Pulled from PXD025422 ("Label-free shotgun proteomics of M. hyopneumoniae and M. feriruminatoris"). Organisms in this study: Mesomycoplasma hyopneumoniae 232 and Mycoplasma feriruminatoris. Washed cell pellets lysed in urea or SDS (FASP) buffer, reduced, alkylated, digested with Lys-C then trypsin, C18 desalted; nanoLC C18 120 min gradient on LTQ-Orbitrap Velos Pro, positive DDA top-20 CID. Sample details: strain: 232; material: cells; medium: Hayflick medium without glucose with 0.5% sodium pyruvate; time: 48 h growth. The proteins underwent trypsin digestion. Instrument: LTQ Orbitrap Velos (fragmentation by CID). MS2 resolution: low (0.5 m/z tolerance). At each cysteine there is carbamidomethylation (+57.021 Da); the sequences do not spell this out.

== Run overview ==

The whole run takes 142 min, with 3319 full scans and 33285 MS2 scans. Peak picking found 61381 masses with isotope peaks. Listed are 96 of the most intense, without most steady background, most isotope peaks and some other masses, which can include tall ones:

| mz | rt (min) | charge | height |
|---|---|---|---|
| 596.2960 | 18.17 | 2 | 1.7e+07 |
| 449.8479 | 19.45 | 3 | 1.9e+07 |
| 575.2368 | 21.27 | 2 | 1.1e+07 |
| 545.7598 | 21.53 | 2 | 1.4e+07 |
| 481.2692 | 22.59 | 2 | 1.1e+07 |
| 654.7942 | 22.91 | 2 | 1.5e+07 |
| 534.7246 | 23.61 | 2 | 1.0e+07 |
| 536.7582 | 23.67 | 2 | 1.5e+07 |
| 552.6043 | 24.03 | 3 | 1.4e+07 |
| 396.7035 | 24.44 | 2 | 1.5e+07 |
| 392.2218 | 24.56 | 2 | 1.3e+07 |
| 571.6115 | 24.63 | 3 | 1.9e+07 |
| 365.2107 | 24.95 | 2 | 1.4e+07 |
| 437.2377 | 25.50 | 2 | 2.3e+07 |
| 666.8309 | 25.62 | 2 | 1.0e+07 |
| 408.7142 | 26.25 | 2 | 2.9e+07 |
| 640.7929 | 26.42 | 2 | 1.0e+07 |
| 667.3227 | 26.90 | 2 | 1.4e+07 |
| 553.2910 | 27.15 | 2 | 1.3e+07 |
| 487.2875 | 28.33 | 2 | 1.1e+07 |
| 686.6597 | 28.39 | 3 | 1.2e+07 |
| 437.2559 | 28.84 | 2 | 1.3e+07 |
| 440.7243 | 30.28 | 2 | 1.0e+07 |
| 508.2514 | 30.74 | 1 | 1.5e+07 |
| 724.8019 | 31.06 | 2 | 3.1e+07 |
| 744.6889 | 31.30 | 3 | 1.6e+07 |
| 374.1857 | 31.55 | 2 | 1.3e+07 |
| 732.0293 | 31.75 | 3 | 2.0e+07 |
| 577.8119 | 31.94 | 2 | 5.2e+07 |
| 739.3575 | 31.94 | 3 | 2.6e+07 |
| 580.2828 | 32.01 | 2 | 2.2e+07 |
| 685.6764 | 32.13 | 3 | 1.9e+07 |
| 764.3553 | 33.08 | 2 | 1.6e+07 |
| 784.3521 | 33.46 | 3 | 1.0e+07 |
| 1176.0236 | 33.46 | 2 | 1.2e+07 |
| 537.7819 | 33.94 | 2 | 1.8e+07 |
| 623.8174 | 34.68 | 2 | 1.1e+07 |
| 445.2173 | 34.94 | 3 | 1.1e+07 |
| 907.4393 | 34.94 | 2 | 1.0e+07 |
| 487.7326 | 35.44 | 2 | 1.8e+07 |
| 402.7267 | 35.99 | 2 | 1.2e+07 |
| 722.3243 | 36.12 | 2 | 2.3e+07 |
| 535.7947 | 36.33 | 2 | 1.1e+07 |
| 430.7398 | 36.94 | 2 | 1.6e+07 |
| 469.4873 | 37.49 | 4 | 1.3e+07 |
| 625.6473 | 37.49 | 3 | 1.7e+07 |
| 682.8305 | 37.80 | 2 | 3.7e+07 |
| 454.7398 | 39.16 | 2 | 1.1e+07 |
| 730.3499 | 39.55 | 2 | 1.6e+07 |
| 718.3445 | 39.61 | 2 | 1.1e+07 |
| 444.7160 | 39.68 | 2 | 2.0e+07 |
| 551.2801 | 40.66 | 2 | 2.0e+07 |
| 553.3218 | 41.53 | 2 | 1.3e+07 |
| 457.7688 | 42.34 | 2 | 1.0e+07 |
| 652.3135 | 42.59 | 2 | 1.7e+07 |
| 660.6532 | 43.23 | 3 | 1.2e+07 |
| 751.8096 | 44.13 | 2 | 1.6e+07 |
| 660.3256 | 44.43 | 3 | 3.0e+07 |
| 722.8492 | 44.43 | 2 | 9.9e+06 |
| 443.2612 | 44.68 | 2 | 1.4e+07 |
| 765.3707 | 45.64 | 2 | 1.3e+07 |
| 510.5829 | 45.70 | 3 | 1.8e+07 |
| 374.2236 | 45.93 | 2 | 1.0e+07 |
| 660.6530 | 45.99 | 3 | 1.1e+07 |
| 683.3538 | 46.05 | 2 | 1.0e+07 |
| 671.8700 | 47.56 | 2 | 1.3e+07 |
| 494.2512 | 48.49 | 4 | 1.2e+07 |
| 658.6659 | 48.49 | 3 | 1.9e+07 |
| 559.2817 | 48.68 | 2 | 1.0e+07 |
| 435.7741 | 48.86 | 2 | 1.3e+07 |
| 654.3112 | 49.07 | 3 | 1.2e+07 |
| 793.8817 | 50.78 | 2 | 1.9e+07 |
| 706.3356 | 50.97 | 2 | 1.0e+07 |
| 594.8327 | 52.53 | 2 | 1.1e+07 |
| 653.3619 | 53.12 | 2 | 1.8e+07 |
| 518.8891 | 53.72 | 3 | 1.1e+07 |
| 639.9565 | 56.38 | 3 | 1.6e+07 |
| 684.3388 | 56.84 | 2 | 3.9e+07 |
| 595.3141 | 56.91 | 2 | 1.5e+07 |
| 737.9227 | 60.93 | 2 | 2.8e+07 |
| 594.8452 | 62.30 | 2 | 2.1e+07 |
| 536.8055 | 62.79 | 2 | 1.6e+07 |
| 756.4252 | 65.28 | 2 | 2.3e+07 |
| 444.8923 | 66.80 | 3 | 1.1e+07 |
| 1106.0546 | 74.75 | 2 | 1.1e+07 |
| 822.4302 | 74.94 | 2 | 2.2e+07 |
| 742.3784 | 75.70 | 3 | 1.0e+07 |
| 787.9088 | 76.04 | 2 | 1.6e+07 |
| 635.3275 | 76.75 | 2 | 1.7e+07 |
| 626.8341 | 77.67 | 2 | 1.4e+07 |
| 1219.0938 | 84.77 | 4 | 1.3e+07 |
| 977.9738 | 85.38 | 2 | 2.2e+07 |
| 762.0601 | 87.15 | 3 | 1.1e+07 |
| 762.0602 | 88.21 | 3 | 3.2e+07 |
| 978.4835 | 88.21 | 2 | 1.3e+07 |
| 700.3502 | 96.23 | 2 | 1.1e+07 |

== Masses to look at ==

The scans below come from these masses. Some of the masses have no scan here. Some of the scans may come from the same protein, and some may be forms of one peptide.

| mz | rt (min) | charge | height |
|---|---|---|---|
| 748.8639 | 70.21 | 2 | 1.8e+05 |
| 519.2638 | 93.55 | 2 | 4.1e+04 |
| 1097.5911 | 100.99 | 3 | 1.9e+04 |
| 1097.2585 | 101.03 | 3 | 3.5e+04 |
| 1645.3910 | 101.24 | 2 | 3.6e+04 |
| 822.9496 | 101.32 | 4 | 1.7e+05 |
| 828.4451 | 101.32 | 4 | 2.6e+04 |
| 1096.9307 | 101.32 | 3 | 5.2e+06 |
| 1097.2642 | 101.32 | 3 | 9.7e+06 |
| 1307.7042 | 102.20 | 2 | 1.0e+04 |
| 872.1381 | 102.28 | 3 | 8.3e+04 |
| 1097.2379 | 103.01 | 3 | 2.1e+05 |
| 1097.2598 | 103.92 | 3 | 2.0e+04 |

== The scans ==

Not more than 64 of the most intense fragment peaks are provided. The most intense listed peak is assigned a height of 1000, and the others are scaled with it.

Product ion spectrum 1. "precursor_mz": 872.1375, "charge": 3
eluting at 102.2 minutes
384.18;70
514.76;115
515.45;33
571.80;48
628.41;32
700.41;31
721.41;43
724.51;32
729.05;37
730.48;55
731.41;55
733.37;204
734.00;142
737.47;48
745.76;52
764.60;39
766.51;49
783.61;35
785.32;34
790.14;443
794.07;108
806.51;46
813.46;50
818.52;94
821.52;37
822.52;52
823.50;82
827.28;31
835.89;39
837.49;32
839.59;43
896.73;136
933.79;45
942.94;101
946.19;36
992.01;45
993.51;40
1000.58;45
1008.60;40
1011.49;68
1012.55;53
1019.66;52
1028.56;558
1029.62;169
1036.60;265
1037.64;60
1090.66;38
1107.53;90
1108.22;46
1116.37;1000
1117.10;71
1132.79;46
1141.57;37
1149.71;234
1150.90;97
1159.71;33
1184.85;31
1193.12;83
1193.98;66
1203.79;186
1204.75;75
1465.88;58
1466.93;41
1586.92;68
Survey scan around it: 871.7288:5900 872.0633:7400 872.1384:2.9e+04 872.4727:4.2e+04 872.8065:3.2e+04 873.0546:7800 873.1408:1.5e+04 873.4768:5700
Peak assignments: y8 at 818.52 | y10 +PI at 1028.56 | y10²⁺ at 514.76 | y11 +I at 1141.57 | y12²⁺ +N at 628.41 | y14 +PI at 1465.88 | y14²⁺ at 733.37 | y15²⁺ +L at 790.14 | y16²⁺ +V at 839.59 | y17²⁺ +N at 896.73 | y18²⁺ +V at 946.19 | y21²⁺ +PEN at 1116.37 | b4 at 384.18 | b8 at 823.50 | b10 +NV at 1036.60 | b11 +L at 1149.71 | b14²⁺ +PIN at 737.47 | b15 +I at 1586.92 | b15²⁺ at 794.07 | b8-NH3 at 806.51 | b10-NH3 at 1019.66 | a10 at 1008.60 | y10 isotope at 1029.62 | b10 isotope at 1037.64 | b11 isotope at 1150.90 | y14 isotope at 1466.93
Match: GNVIPENVNVLPINIPIGTQFSHAA [high, 90%]
Protein: Pyruvate dehydrogenase E1 component subunit alpha (pdhA, Q601D7, Mesomycoplasma hyopneumoniae)

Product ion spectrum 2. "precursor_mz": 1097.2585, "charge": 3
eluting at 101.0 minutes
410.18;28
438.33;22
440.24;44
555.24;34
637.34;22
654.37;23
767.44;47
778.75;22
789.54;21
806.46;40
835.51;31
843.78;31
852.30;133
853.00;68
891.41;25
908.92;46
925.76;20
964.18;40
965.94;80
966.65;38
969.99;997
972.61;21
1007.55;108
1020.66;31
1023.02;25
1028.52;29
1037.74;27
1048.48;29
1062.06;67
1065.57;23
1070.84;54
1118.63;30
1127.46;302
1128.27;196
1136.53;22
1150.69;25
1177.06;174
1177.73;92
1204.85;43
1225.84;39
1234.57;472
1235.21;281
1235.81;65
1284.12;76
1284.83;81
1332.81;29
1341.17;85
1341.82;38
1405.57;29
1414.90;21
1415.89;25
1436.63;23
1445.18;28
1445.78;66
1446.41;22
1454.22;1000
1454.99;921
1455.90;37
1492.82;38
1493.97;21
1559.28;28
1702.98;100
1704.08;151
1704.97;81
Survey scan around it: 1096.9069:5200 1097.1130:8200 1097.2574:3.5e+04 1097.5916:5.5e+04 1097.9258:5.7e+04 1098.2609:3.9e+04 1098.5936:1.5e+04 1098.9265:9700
Relative to scan 1, the neutral mass is about 675.36 Da heavier. Moved by the same mass, divided by the ion's charge: scan 1's y10 to 1704.08 (y17 here), y10²⁺ to 852.30 (y17²⁺ here), y12²⁺ to 965.94 (y19²⁺ here), y15²⁺ to 1127.46 (y22²⁺ here), y16²⁺ to 1177.06 (y23²⁺ here).
Peak assignments: y9 at 835.51 | y10 +H at 972.61 | y14 at 1436.63 | y17 +PIG at 1704.08 | y17²⁺ at 852.30 | y18²⁺ +I at 908.92 | y19²⁺ +N at 965.94 | y22²⁺ +LPI at 1127.46 | y23²⁺ +V at 1177.06 | y24²⁺ +N at 1234.57 | y26²⁺ +NV at 1341.17 | y27²⁺ +E at 1405.57 | y28²⁺ +P at 1454.22 | y28³⁺ at 969.99 | y29³⁺ +I at 1007.55 | b8-NH3 at 806.46 | b13-H2O at 1341.82 | b22-H2O²⁺ at 1150.69 | y17 isotope at 1704.97
Match: GNVIPENVNVLPINIPIGTQ(deam)FSHAAGIAYAAK [low, 60%] / GNVIPENVN(deam)VLPINIPIGTQFSHAAGIAYAAK [very low, 10%] / GNVIPENVNVLPIN(deam)IPIGTQFSHAAGIAYAAK [very low, 5%]
Protein: Pyruvate dehydrogenase E1 component subunit alpha (pdhA, Q601D7, Mesomycoplasma hyopneumoniae), if the peptide is right

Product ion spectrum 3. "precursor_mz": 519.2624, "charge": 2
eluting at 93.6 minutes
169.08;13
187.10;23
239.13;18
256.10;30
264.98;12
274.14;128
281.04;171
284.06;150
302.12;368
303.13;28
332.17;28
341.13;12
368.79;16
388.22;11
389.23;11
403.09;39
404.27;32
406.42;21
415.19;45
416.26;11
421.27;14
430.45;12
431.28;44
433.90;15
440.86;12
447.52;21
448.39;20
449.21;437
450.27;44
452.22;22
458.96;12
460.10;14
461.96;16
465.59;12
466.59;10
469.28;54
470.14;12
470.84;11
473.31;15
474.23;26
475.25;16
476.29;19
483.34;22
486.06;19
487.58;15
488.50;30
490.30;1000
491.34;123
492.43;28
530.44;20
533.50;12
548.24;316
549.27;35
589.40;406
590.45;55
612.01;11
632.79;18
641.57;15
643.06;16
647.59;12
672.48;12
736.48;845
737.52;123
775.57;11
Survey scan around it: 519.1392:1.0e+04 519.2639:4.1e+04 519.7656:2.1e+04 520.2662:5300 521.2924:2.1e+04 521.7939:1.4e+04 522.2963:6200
Peak assignments: y4 at 490.30 | y5 +V at 589.40 | y6 +F at 736.48 | b2 +DW at 302.12 | b3 +F at 449.21 | b4 +V at 548.24 | b2-H2O at 284.06 | b3-H2O at 431.28 | a2 at 274.14 | b3 isotope at 450.27 | y4 isotope at 491.34 | b4 isotope at 549.27 | y5 isotope at 590.45 | y6 isotope at 737.52
Match: DWFVPAFR [very high, 98%]
Protein: Pyruvate dehydrogenase E1 component subunit alpha (pdhA, Q601D7, Mesomycoplasma hyopneumoniae)

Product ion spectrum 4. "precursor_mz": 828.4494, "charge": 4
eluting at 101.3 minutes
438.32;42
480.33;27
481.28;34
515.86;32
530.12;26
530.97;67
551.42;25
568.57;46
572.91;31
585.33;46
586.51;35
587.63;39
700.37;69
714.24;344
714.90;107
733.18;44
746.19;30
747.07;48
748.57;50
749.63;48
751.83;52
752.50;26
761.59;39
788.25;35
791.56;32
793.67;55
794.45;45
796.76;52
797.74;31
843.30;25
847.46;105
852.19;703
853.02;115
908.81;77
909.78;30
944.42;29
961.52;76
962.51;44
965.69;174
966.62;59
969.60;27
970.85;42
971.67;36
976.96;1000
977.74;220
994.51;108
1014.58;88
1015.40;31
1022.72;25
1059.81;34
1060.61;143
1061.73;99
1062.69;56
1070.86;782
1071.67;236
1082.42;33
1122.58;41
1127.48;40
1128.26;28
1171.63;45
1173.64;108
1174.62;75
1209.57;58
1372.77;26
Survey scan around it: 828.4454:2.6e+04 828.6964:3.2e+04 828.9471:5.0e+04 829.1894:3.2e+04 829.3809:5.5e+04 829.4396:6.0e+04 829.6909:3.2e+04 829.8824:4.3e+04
Peak assignments: y17²⁺ at 852.19 | y19²⁺ +NI at 965.69 | y21²⁺ +PI at 1070.86 | y21³⁺ at 714.24 | y28³⁺ at 976.96 | y29³⁺ +I at 1014.58 | b5 at 481.28 | b11 at 1171.63
Match: GNVIPENVNVLPINIPIGTQFSHAAGIAYAAK + a sodium ion in place of a proton (+21.982 Da) (site open) [low, 40%]
Protein: Pyruvate dehydrogenase E1 component subunit alpha (pdhA, Q601D7, Mesomycoplasma hyopneumoniae), if the peptide is right

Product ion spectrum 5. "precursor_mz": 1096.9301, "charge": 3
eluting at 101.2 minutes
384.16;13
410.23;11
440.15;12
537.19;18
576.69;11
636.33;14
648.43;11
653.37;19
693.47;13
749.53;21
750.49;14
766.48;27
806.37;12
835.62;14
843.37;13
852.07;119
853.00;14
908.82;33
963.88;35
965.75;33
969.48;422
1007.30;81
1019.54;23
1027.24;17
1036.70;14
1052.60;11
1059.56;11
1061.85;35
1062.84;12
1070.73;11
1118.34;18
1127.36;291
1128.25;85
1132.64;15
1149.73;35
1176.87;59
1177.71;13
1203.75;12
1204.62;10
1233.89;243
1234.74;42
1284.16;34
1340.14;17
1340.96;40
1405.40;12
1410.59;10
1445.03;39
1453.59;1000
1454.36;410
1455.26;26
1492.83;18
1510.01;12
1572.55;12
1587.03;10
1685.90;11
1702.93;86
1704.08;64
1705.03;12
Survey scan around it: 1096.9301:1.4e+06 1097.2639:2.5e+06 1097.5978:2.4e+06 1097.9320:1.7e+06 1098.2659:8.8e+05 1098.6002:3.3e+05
Against scan 1, the neutral mass is about 674.38 Da heavier. Shared peaks include scan 1's b11. Moved by the same mass, divided by the ion's charge: that scan's y10 to 1702.93 (y17 here), y10²⁺ to 852.07 (y17²⁺ here), y12²⁺ to 965.75 (y19²⁺ here), y15²⁺ to 1127.36 (y22²⁺ here), y16²⁺ to 1176.87 (y23²⁺ here).
Peak assignments: y17 at 1702.93 | y17²⁺ at 852.07 | y18²⁺ +I at 908.82 | y19²⁺ +N at 965.75 | y22²⁺ +LPI at 1127.36 | y23²⁺ +V at 1176.87 | y24²⁺ +N at 1233.89 | y28²⁺ at 1453.59 | y28³⁺ at 969.48 | y29³⁺ +I at 1007.30 | b11 at 1149.73 | y21-H2O²⁺ at 1061.85 | b10-NH3 at 1019.54 | y17 isotope at 1704.08
Match: GNVIPENVNVLPINIPIGTQFSHAAGIAYAAK [high, 90%]
Protein: Pyruvate dehydrogenase E1 component subunit alpha (pdhA, Q601D7, Mesomycoplasma hyopneumoniae)

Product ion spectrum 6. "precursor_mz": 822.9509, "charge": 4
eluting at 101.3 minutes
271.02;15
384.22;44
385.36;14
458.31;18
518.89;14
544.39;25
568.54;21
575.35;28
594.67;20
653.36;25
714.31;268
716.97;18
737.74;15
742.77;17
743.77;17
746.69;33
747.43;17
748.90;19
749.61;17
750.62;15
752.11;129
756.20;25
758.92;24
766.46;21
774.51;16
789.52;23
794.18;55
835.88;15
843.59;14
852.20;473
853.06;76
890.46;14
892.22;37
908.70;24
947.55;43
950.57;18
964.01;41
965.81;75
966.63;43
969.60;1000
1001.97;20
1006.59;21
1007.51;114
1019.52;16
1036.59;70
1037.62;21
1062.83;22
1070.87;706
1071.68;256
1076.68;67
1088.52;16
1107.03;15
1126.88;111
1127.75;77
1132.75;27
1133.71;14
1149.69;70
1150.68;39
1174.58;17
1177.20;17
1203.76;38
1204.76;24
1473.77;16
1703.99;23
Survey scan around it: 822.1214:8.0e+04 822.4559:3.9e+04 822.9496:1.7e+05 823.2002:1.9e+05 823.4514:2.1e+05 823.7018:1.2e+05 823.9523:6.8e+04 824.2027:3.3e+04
Same neutral mass as scan 5, at another charge and at about the same time. The peaks in common include scan 5's b11, y17²⁺, y18²⁺, y19²⁺ and y22²⁺.
Peak assignments: y17²⁺ at 852.20 | y17³⁺ at 568.54 | y18²⁺ +I at 908.70 | y19²⁺ +N at 965.81 | y21²⁺ +PI at 1070.87 | y21³⁺ at 714.31 | y22²⁺ +L at 1126.88 | y22³⁺ at 752.11 | b4 at 384.22 | b10 at 1036.59 | b11 +L at 1149.69 | b11-NH3 at 1132.75 | b4 isotope at 385.36 | b10 isotope at 1037.62 | b11-NH3 isotope at 1133.71 | b11 isotope at 1150.68
Match: GNVIPENVNVLPINIPIGTQFSHAAGIAYAAK [high, 90%]
Protein: Pyruvate dehydrogenase E1 component subunit alpha (pdhA, Q601D7, Mesomycoplasma hyopneumoniae)

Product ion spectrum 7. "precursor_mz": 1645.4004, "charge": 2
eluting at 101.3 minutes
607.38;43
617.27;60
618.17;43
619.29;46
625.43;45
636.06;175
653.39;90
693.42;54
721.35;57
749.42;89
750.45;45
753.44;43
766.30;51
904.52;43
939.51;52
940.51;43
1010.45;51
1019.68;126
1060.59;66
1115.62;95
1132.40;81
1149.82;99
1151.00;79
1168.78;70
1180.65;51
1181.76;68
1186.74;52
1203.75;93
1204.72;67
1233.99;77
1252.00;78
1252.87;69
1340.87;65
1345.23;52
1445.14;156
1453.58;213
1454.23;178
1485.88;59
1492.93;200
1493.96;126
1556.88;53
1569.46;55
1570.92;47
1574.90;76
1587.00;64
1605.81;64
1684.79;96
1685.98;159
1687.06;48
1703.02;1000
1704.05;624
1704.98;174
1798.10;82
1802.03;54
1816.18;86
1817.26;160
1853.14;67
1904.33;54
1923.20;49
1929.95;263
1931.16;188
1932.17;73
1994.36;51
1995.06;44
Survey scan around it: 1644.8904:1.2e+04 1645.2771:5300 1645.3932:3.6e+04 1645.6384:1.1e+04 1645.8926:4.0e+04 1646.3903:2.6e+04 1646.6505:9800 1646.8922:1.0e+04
Peak assignments: y7 at 693.42 | y15 at 1492.93 | y16 +I at 1605.81 | y17 +P at 1703.02 | y18 +I at 1816.18 | y19 +N at 1929.95 | y24²⁺ at 1233.99 | y28²⁺ at 1453.58 | b11 at 1149.82 | b15 at 1587.00 | y17-NH3 at 1685.98 | y18-H2O at 1798.10 | b10-NH3 at 1019.68 | b11 isotope at 1151.00 | y15 isotope at 1493.96 | y17-NH3 isotope at 1687.06 | y17 isotope at 1704.05
Match: GNVIPENVNVLPINIPIGTQFSHAAGIAYAAK picked at isotope +1 [moderate, 70%] / GNVIPENVN(deam)VLPINIPIGTQFSHAAGIAYAAK [very low, 10%] / GNVIPEN(deam)VNVLPINIPIGTQFSHAAGIAYAAK [very low, 5%]
Protein: Pyruvate dehydrogenase E1 component subunit alpha (pdhA, Q601D7, Mesomycoplasma hyopneumoniae)

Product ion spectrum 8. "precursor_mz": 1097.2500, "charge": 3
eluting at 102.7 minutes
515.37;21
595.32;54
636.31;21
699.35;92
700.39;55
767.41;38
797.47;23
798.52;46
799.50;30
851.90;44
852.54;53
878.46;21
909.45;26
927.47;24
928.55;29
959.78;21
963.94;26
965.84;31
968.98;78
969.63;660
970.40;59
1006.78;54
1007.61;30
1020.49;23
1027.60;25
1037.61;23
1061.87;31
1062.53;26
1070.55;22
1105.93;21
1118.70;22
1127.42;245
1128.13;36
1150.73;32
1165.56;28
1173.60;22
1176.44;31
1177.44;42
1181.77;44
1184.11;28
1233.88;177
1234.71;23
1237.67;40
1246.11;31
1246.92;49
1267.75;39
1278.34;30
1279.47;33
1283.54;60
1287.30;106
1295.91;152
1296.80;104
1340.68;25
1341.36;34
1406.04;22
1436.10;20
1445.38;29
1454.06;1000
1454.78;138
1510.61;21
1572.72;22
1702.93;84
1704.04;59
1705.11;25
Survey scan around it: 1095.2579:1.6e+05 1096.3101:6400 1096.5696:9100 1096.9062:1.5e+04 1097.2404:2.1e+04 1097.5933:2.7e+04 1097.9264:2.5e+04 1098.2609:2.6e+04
Peak assignments: y6 at 636.31 | y17 at 1702.93 | y17²⁺ at 851.90 | y21²⁺ at 1070.55 | y22²⁺ +L at 1127.42 | y24²⁺ +NV at 1233.88 | y26²⁺ +N(deam)V at 1340.68 | y28²⁺ +PE at 1454.06 | y29²⁺ +I at 1510.61 | b10 at 1037.61 | b10-NH3 at 1020.49 | y28³⁺ or b19-H2O²⁺ at 969.63 | y17 isotope at 1704.04
Match: GNVIPEN(deam)VNVLPINIPIGTQFSHAAGIAYAAK [low, 45%] / GNVIPENVN(deam)VLPINIPIGTQFSHAAGIAYAAK [low, 40%]
Protein: Pyruvate dehydrogenase E1 component subunit alpha (pdhA, Q601D7, Mesomycoplasma hyopneumoniae)

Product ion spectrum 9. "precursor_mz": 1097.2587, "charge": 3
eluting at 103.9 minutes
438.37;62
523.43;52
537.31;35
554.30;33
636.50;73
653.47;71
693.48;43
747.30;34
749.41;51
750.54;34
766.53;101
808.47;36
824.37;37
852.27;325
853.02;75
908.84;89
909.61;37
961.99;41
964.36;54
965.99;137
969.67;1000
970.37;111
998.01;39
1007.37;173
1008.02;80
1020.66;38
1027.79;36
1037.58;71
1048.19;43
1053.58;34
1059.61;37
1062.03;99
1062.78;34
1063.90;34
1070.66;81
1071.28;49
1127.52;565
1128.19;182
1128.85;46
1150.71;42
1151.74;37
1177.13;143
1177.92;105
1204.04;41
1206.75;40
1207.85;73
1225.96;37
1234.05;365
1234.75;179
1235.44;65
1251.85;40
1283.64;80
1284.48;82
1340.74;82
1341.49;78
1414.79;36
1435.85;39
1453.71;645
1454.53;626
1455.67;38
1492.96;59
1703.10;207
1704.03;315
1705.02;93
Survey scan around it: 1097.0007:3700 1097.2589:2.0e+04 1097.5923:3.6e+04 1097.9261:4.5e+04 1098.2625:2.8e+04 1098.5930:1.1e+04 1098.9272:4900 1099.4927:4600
Peak assignments: y5 at 523.43 | y6 +I at 636.50 | y7 +G at 693.48 | y11 at 1059.61 | y12 +F at 1206.75 | y14 +TQ at 1435.85 | y17 +PIG at 1703.10 | y17²⁺ at 852.27 | y18²⁺ +I at 908.84 | y19²⁺ +N at 965.99 | y21²⁺ +PI at 1070.66 | y22²⁺ +L at 1127.52 | y23²⁺ +V at 1177.13 | y24²⁺ +N(deam) at 1234.05 | y25²⁺ +V at 1283.64 | y26²⁺ +N at 1340.74 | y28²⁺ +PE at 1453.71 | y29³⁺ +I at 1007.37 | b10 at 1037.58 | y28³⁺ or b19-H2O²⁺ at 969.67 | y21-NH3²⁺ or y21-H2O²⁺ at 1062.03
Match: GNVIPENVN(deam)VLPINIPIGTQFSHAAGIAYAAK [low, 45%] / GNVIPEN(deam)VNVLPINIPIGTQFSHAAGIAYAAK [very low, 35%]
Protein: Pyruvate dehydrogenase E1 component subunit alpha (pdhA, Q601D7, Mesomycoplasma hyopneumoniae), if the peptide is right

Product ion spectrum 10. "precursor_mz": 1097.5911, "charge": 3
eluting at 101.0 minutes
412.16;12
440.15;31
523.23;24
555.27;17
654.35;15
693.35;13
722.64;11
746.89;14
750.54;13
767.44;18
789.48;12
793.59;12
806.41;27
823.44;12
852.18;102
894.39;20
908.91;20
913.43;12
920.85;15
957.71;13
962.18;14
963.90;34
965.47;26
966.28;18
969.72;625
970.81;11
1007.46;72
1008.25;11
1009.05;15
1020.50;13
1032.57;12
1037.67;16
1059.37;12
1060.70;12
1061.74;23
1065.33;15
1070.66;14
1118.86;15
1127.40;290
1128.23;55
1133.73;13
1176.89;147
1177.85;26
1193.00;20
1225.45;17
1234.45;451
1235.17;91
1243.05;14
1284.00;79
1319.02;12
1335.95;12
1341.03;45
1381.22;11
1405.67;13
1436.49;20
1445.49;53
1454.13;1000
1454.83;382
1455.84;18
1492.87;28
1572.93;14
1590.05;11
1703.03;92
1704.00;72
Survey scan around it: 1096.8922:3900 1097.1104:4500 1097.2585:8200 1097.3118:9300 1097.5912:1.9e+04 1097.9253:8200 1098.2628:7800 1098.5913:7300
Peak assignments: y5 at 523.23 | y15 at 1492.87 | y17 +PI at 1703.03 | y17²⁺ at 852.18 | y19²⁺ +NI at 965.47 | y22²⁺ +LPI at 1127.40 | y23²⁺ +V at 1176.89 | y24²⁺ +N(deam) at 1234.45 | y25²⁺ +V at 1284.00 | y26²⁺ +N at 1341.03 | y26³⁺ at 894.39 | y28²⁺ +PE at 1454.13 | y29³⁺ +I at 1007.46 | y21-H2O²⁺ at 1061.74 | b8-NH3 at 806.41 | y28³⁺ or b19-H2O²⁺ at 969.72 | y17 isotope at 1704.00
Match: GNVIPENVN(deam)VLPINIPIGTQFSHAAGIAYAAK picked at isotope +1 [low, 60%] / GNVIPENVN(deam)VLPIN(deam)IPIGTQFSHAAGIAYAAK [very low, 15%] / GNVIPENVN(deam)VLPINIPIGTQ(deam)FSHAAGIAYAAK [very low, 5%]
Protein: Pyruvate dehydrogenase E1 component subunit alpha (pdhA, Q601D7, Mesomycoplasma hyopneumoniae), if the peptide is right

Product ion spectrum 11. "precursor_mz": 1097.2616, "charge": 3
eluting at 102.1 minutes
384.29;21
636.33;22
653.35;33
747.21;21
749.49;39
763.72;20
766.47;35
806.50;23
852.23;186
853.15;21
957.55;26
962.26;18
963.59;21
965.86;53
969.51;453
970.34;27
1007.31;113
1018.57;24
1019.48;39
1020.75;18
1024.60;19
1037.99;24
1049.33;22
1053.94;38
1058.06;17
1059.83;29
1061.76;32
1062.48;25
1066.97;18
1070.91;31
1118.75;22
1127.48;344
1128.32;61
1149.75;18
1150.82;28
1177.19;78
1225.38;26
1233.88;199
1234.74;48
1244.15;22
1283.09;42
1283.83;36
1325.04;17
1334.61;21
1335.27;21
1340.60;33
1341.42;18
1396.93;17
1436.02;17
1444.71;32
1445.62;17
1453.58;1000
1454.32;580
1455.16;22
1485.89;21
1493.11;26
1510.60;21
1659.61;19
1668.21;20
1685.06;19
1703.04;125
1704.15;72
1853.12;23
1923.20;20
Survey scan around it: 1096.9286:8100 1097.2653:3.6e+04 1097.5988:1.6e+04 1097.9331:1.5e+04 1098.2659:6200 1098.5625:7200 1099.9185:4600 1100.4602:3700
Relative to scan 6, this peptide measures about 0.99 Da heavier. The peaks in common include scan 6's b4, y17²⁺ and y19²⁺.
Peak assignments: y6 at 636.33 | y13 at 1334.61 | y17 at 1703.04 | y17²⁺ at 852.23 | y19²⁺ +N(deam)I at 965.86 | y22²⁺ +LPI at 1127.48 | y23²⁺ +V at 1177.19 | y24²⁺ +N at 1233.88 | y25²⁺ +V at 1283.83 | y26²⁺ +N at 1340.60 | y28²⁺ +PE at 1453.58 | y29²⁺ +I at 1510.60 | y29³⁺ at 1007.31 | b4 at 384.29 | y22-H2O²⁺ at 1118.75 | b8-NH3 at 806.50 | b10-H2O at 1018.57 | b10-NH3 at 1019.48 | b22-H2O²⁺ at 1150.82 | b19-H2O²⁺ or y28³⁺ at 969.51 | y17 isotope at 1704.15
Match: GNVIPENVNVLPIN(deam)IPIGTQFSHAAGIAYAAK [moderate, 80%]
Protein: Pyruvate dehydrogenase E1 component subunit alpha (pdhA, Q601D7, Mesomycoplasma hyopneumoniae), if the peptide is right

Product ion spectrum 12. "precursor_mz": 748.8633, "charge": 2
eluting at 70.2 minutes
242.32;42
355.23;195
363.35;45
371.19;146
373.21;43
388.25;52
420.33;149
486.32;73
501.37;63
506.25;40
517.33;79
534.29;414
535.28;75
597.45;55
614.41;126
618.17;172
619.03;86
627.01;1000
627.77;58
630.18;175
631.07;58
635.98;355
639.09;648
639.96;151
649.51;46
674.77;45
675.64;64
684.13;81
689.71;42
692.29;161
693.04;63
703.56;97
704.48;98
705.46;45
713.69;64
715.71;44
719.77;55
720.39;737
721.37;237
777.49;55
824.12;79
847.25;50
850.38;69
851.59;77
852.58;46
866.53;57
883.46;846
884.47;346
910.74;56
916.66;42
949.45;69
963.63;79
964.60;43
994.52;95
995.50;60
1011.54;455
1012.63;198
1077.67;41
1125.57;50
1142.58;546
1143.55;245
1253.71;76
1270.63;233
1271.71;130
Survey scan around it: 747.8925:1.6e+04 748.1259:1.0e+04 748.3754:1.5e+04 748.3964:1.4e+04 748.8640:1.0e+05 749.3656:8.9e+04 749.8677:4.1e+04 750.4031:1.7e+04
Peak assignments: y3 +SEK at 363.35 | y4 +G at 420.33 | y5 +N at 534.29 | y6 +W at 720.39 | y7 +Y at 883.46 | y8 +Q at 1011.54 | y9 +M at 1142.58 | y10 +Q at 1270.63 | y10²⁺ at 635.98 | y11²⁺ +L at 692.29 | b3 +ILQ at 355.23 | b4 +M at 486.32 | b5 +Q at 614.41 | b6 +Y at 777.49 | b7 +W at 963.63 | b8 +N at 1077.67 | y5-NH3 at 517.33 | y7-NH3 at 866.53 | y8-NH3 at 994.52 | y9-NH3 at 1125.57 | y10-H2O²⁺ at 627.01 | b5-NH3 at 597.45 | y5 isotope at 535.28 | y6 isotope at 721.37 | y7 isotope at 884.47 | b7 isotope at 964.60 | y8-NH3 isotope at 995.50 | y8 isotope at 1012.63 | y9 isotope at 1143.55 | y10 isotope at 1271.71
Match: ILQMQYWNGSEK [very high, 99%]
Protein: Pyruvate dehydrogenase E1 component subunit alpha (pdhA, Q601D7, Mesomycoplasma hyopneumoniae)

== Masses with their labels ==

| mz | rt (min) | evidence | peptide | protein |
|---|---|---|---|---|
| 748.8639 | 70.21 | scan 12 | ILQMQYWNGSEK | pdhA |
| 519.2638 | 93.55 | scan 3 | DWFVPAFR | pdhA |
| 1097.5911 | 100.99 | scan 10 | GNVIPENVN(deam)VLPINIPIGTQFSHAAGIAYAAK picked at isotope +1 (uncertain) | pdhA, if the peptide is right |
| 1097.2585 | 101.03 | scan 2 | GNVIPENVNVLPINIPIGTQ(deam)FSHAAGIAYAAK (uncertain) | pdhA, if the peptide is right |
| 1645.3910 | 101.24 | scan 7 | GNVIPENVNVLPINIPIGTQFSHAAGIAYAAK picked at isotope +1 (uncertain) | pdhA |
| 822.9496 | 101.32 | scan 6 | GNVIPENVNVLPINIPIGTQFSHAAGIAYAAK | pdhA |
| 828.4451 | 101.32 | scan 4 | GNVIPENVNVLPINIPIGTQFSHAAGIAYAAK and a sodium ion in place of a proton (+21.982 Da), position not fixed by the fragments (only a guess) | pdhA, if the peptide is right |
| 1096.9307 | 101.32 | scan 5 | GNVIPENVNVLPINIPIGTQFSHAAGIAYAAK | pdhA |
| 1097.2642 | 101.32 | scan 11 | GNVIPENVNVLPIN(deam)IPIGTQFSHAAGIAYAAK (uncertain) | pdhA, if the peptide is right |
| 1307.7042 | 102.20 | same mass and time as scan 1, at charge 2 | GNVIPENVNVLPINIPIGTQFSHAA | pdhA |
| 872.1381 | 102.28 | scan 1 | GNVIPENVNVLPINIPIGTQFSHAA | pdhA |
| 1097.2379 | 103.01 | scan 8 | GNVIPEN(deam)VNVLPINIPIGTQFSHAAGIAYAAK (site uncertain) | pdhA |
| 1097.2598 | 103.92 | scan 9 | GNVIPENVN(deam)VLPINIPIGTQFSHAAGIAYAAK (only a guess) | pdhA, if the peptide is right |

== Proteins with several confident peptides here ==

- Scans 1, 3, 5, 6, 7, 8 and 12: 4 peptides of Pyruvate dehydrogenase E1 component subunit alpha (pdhA, Q601D7, Mesomycoplasma hyopneumoniae). These scans cover residues 101-108 and 121-164 of its 374 residues. Scans 2, 4, 9, 10 and 11 may belong here too.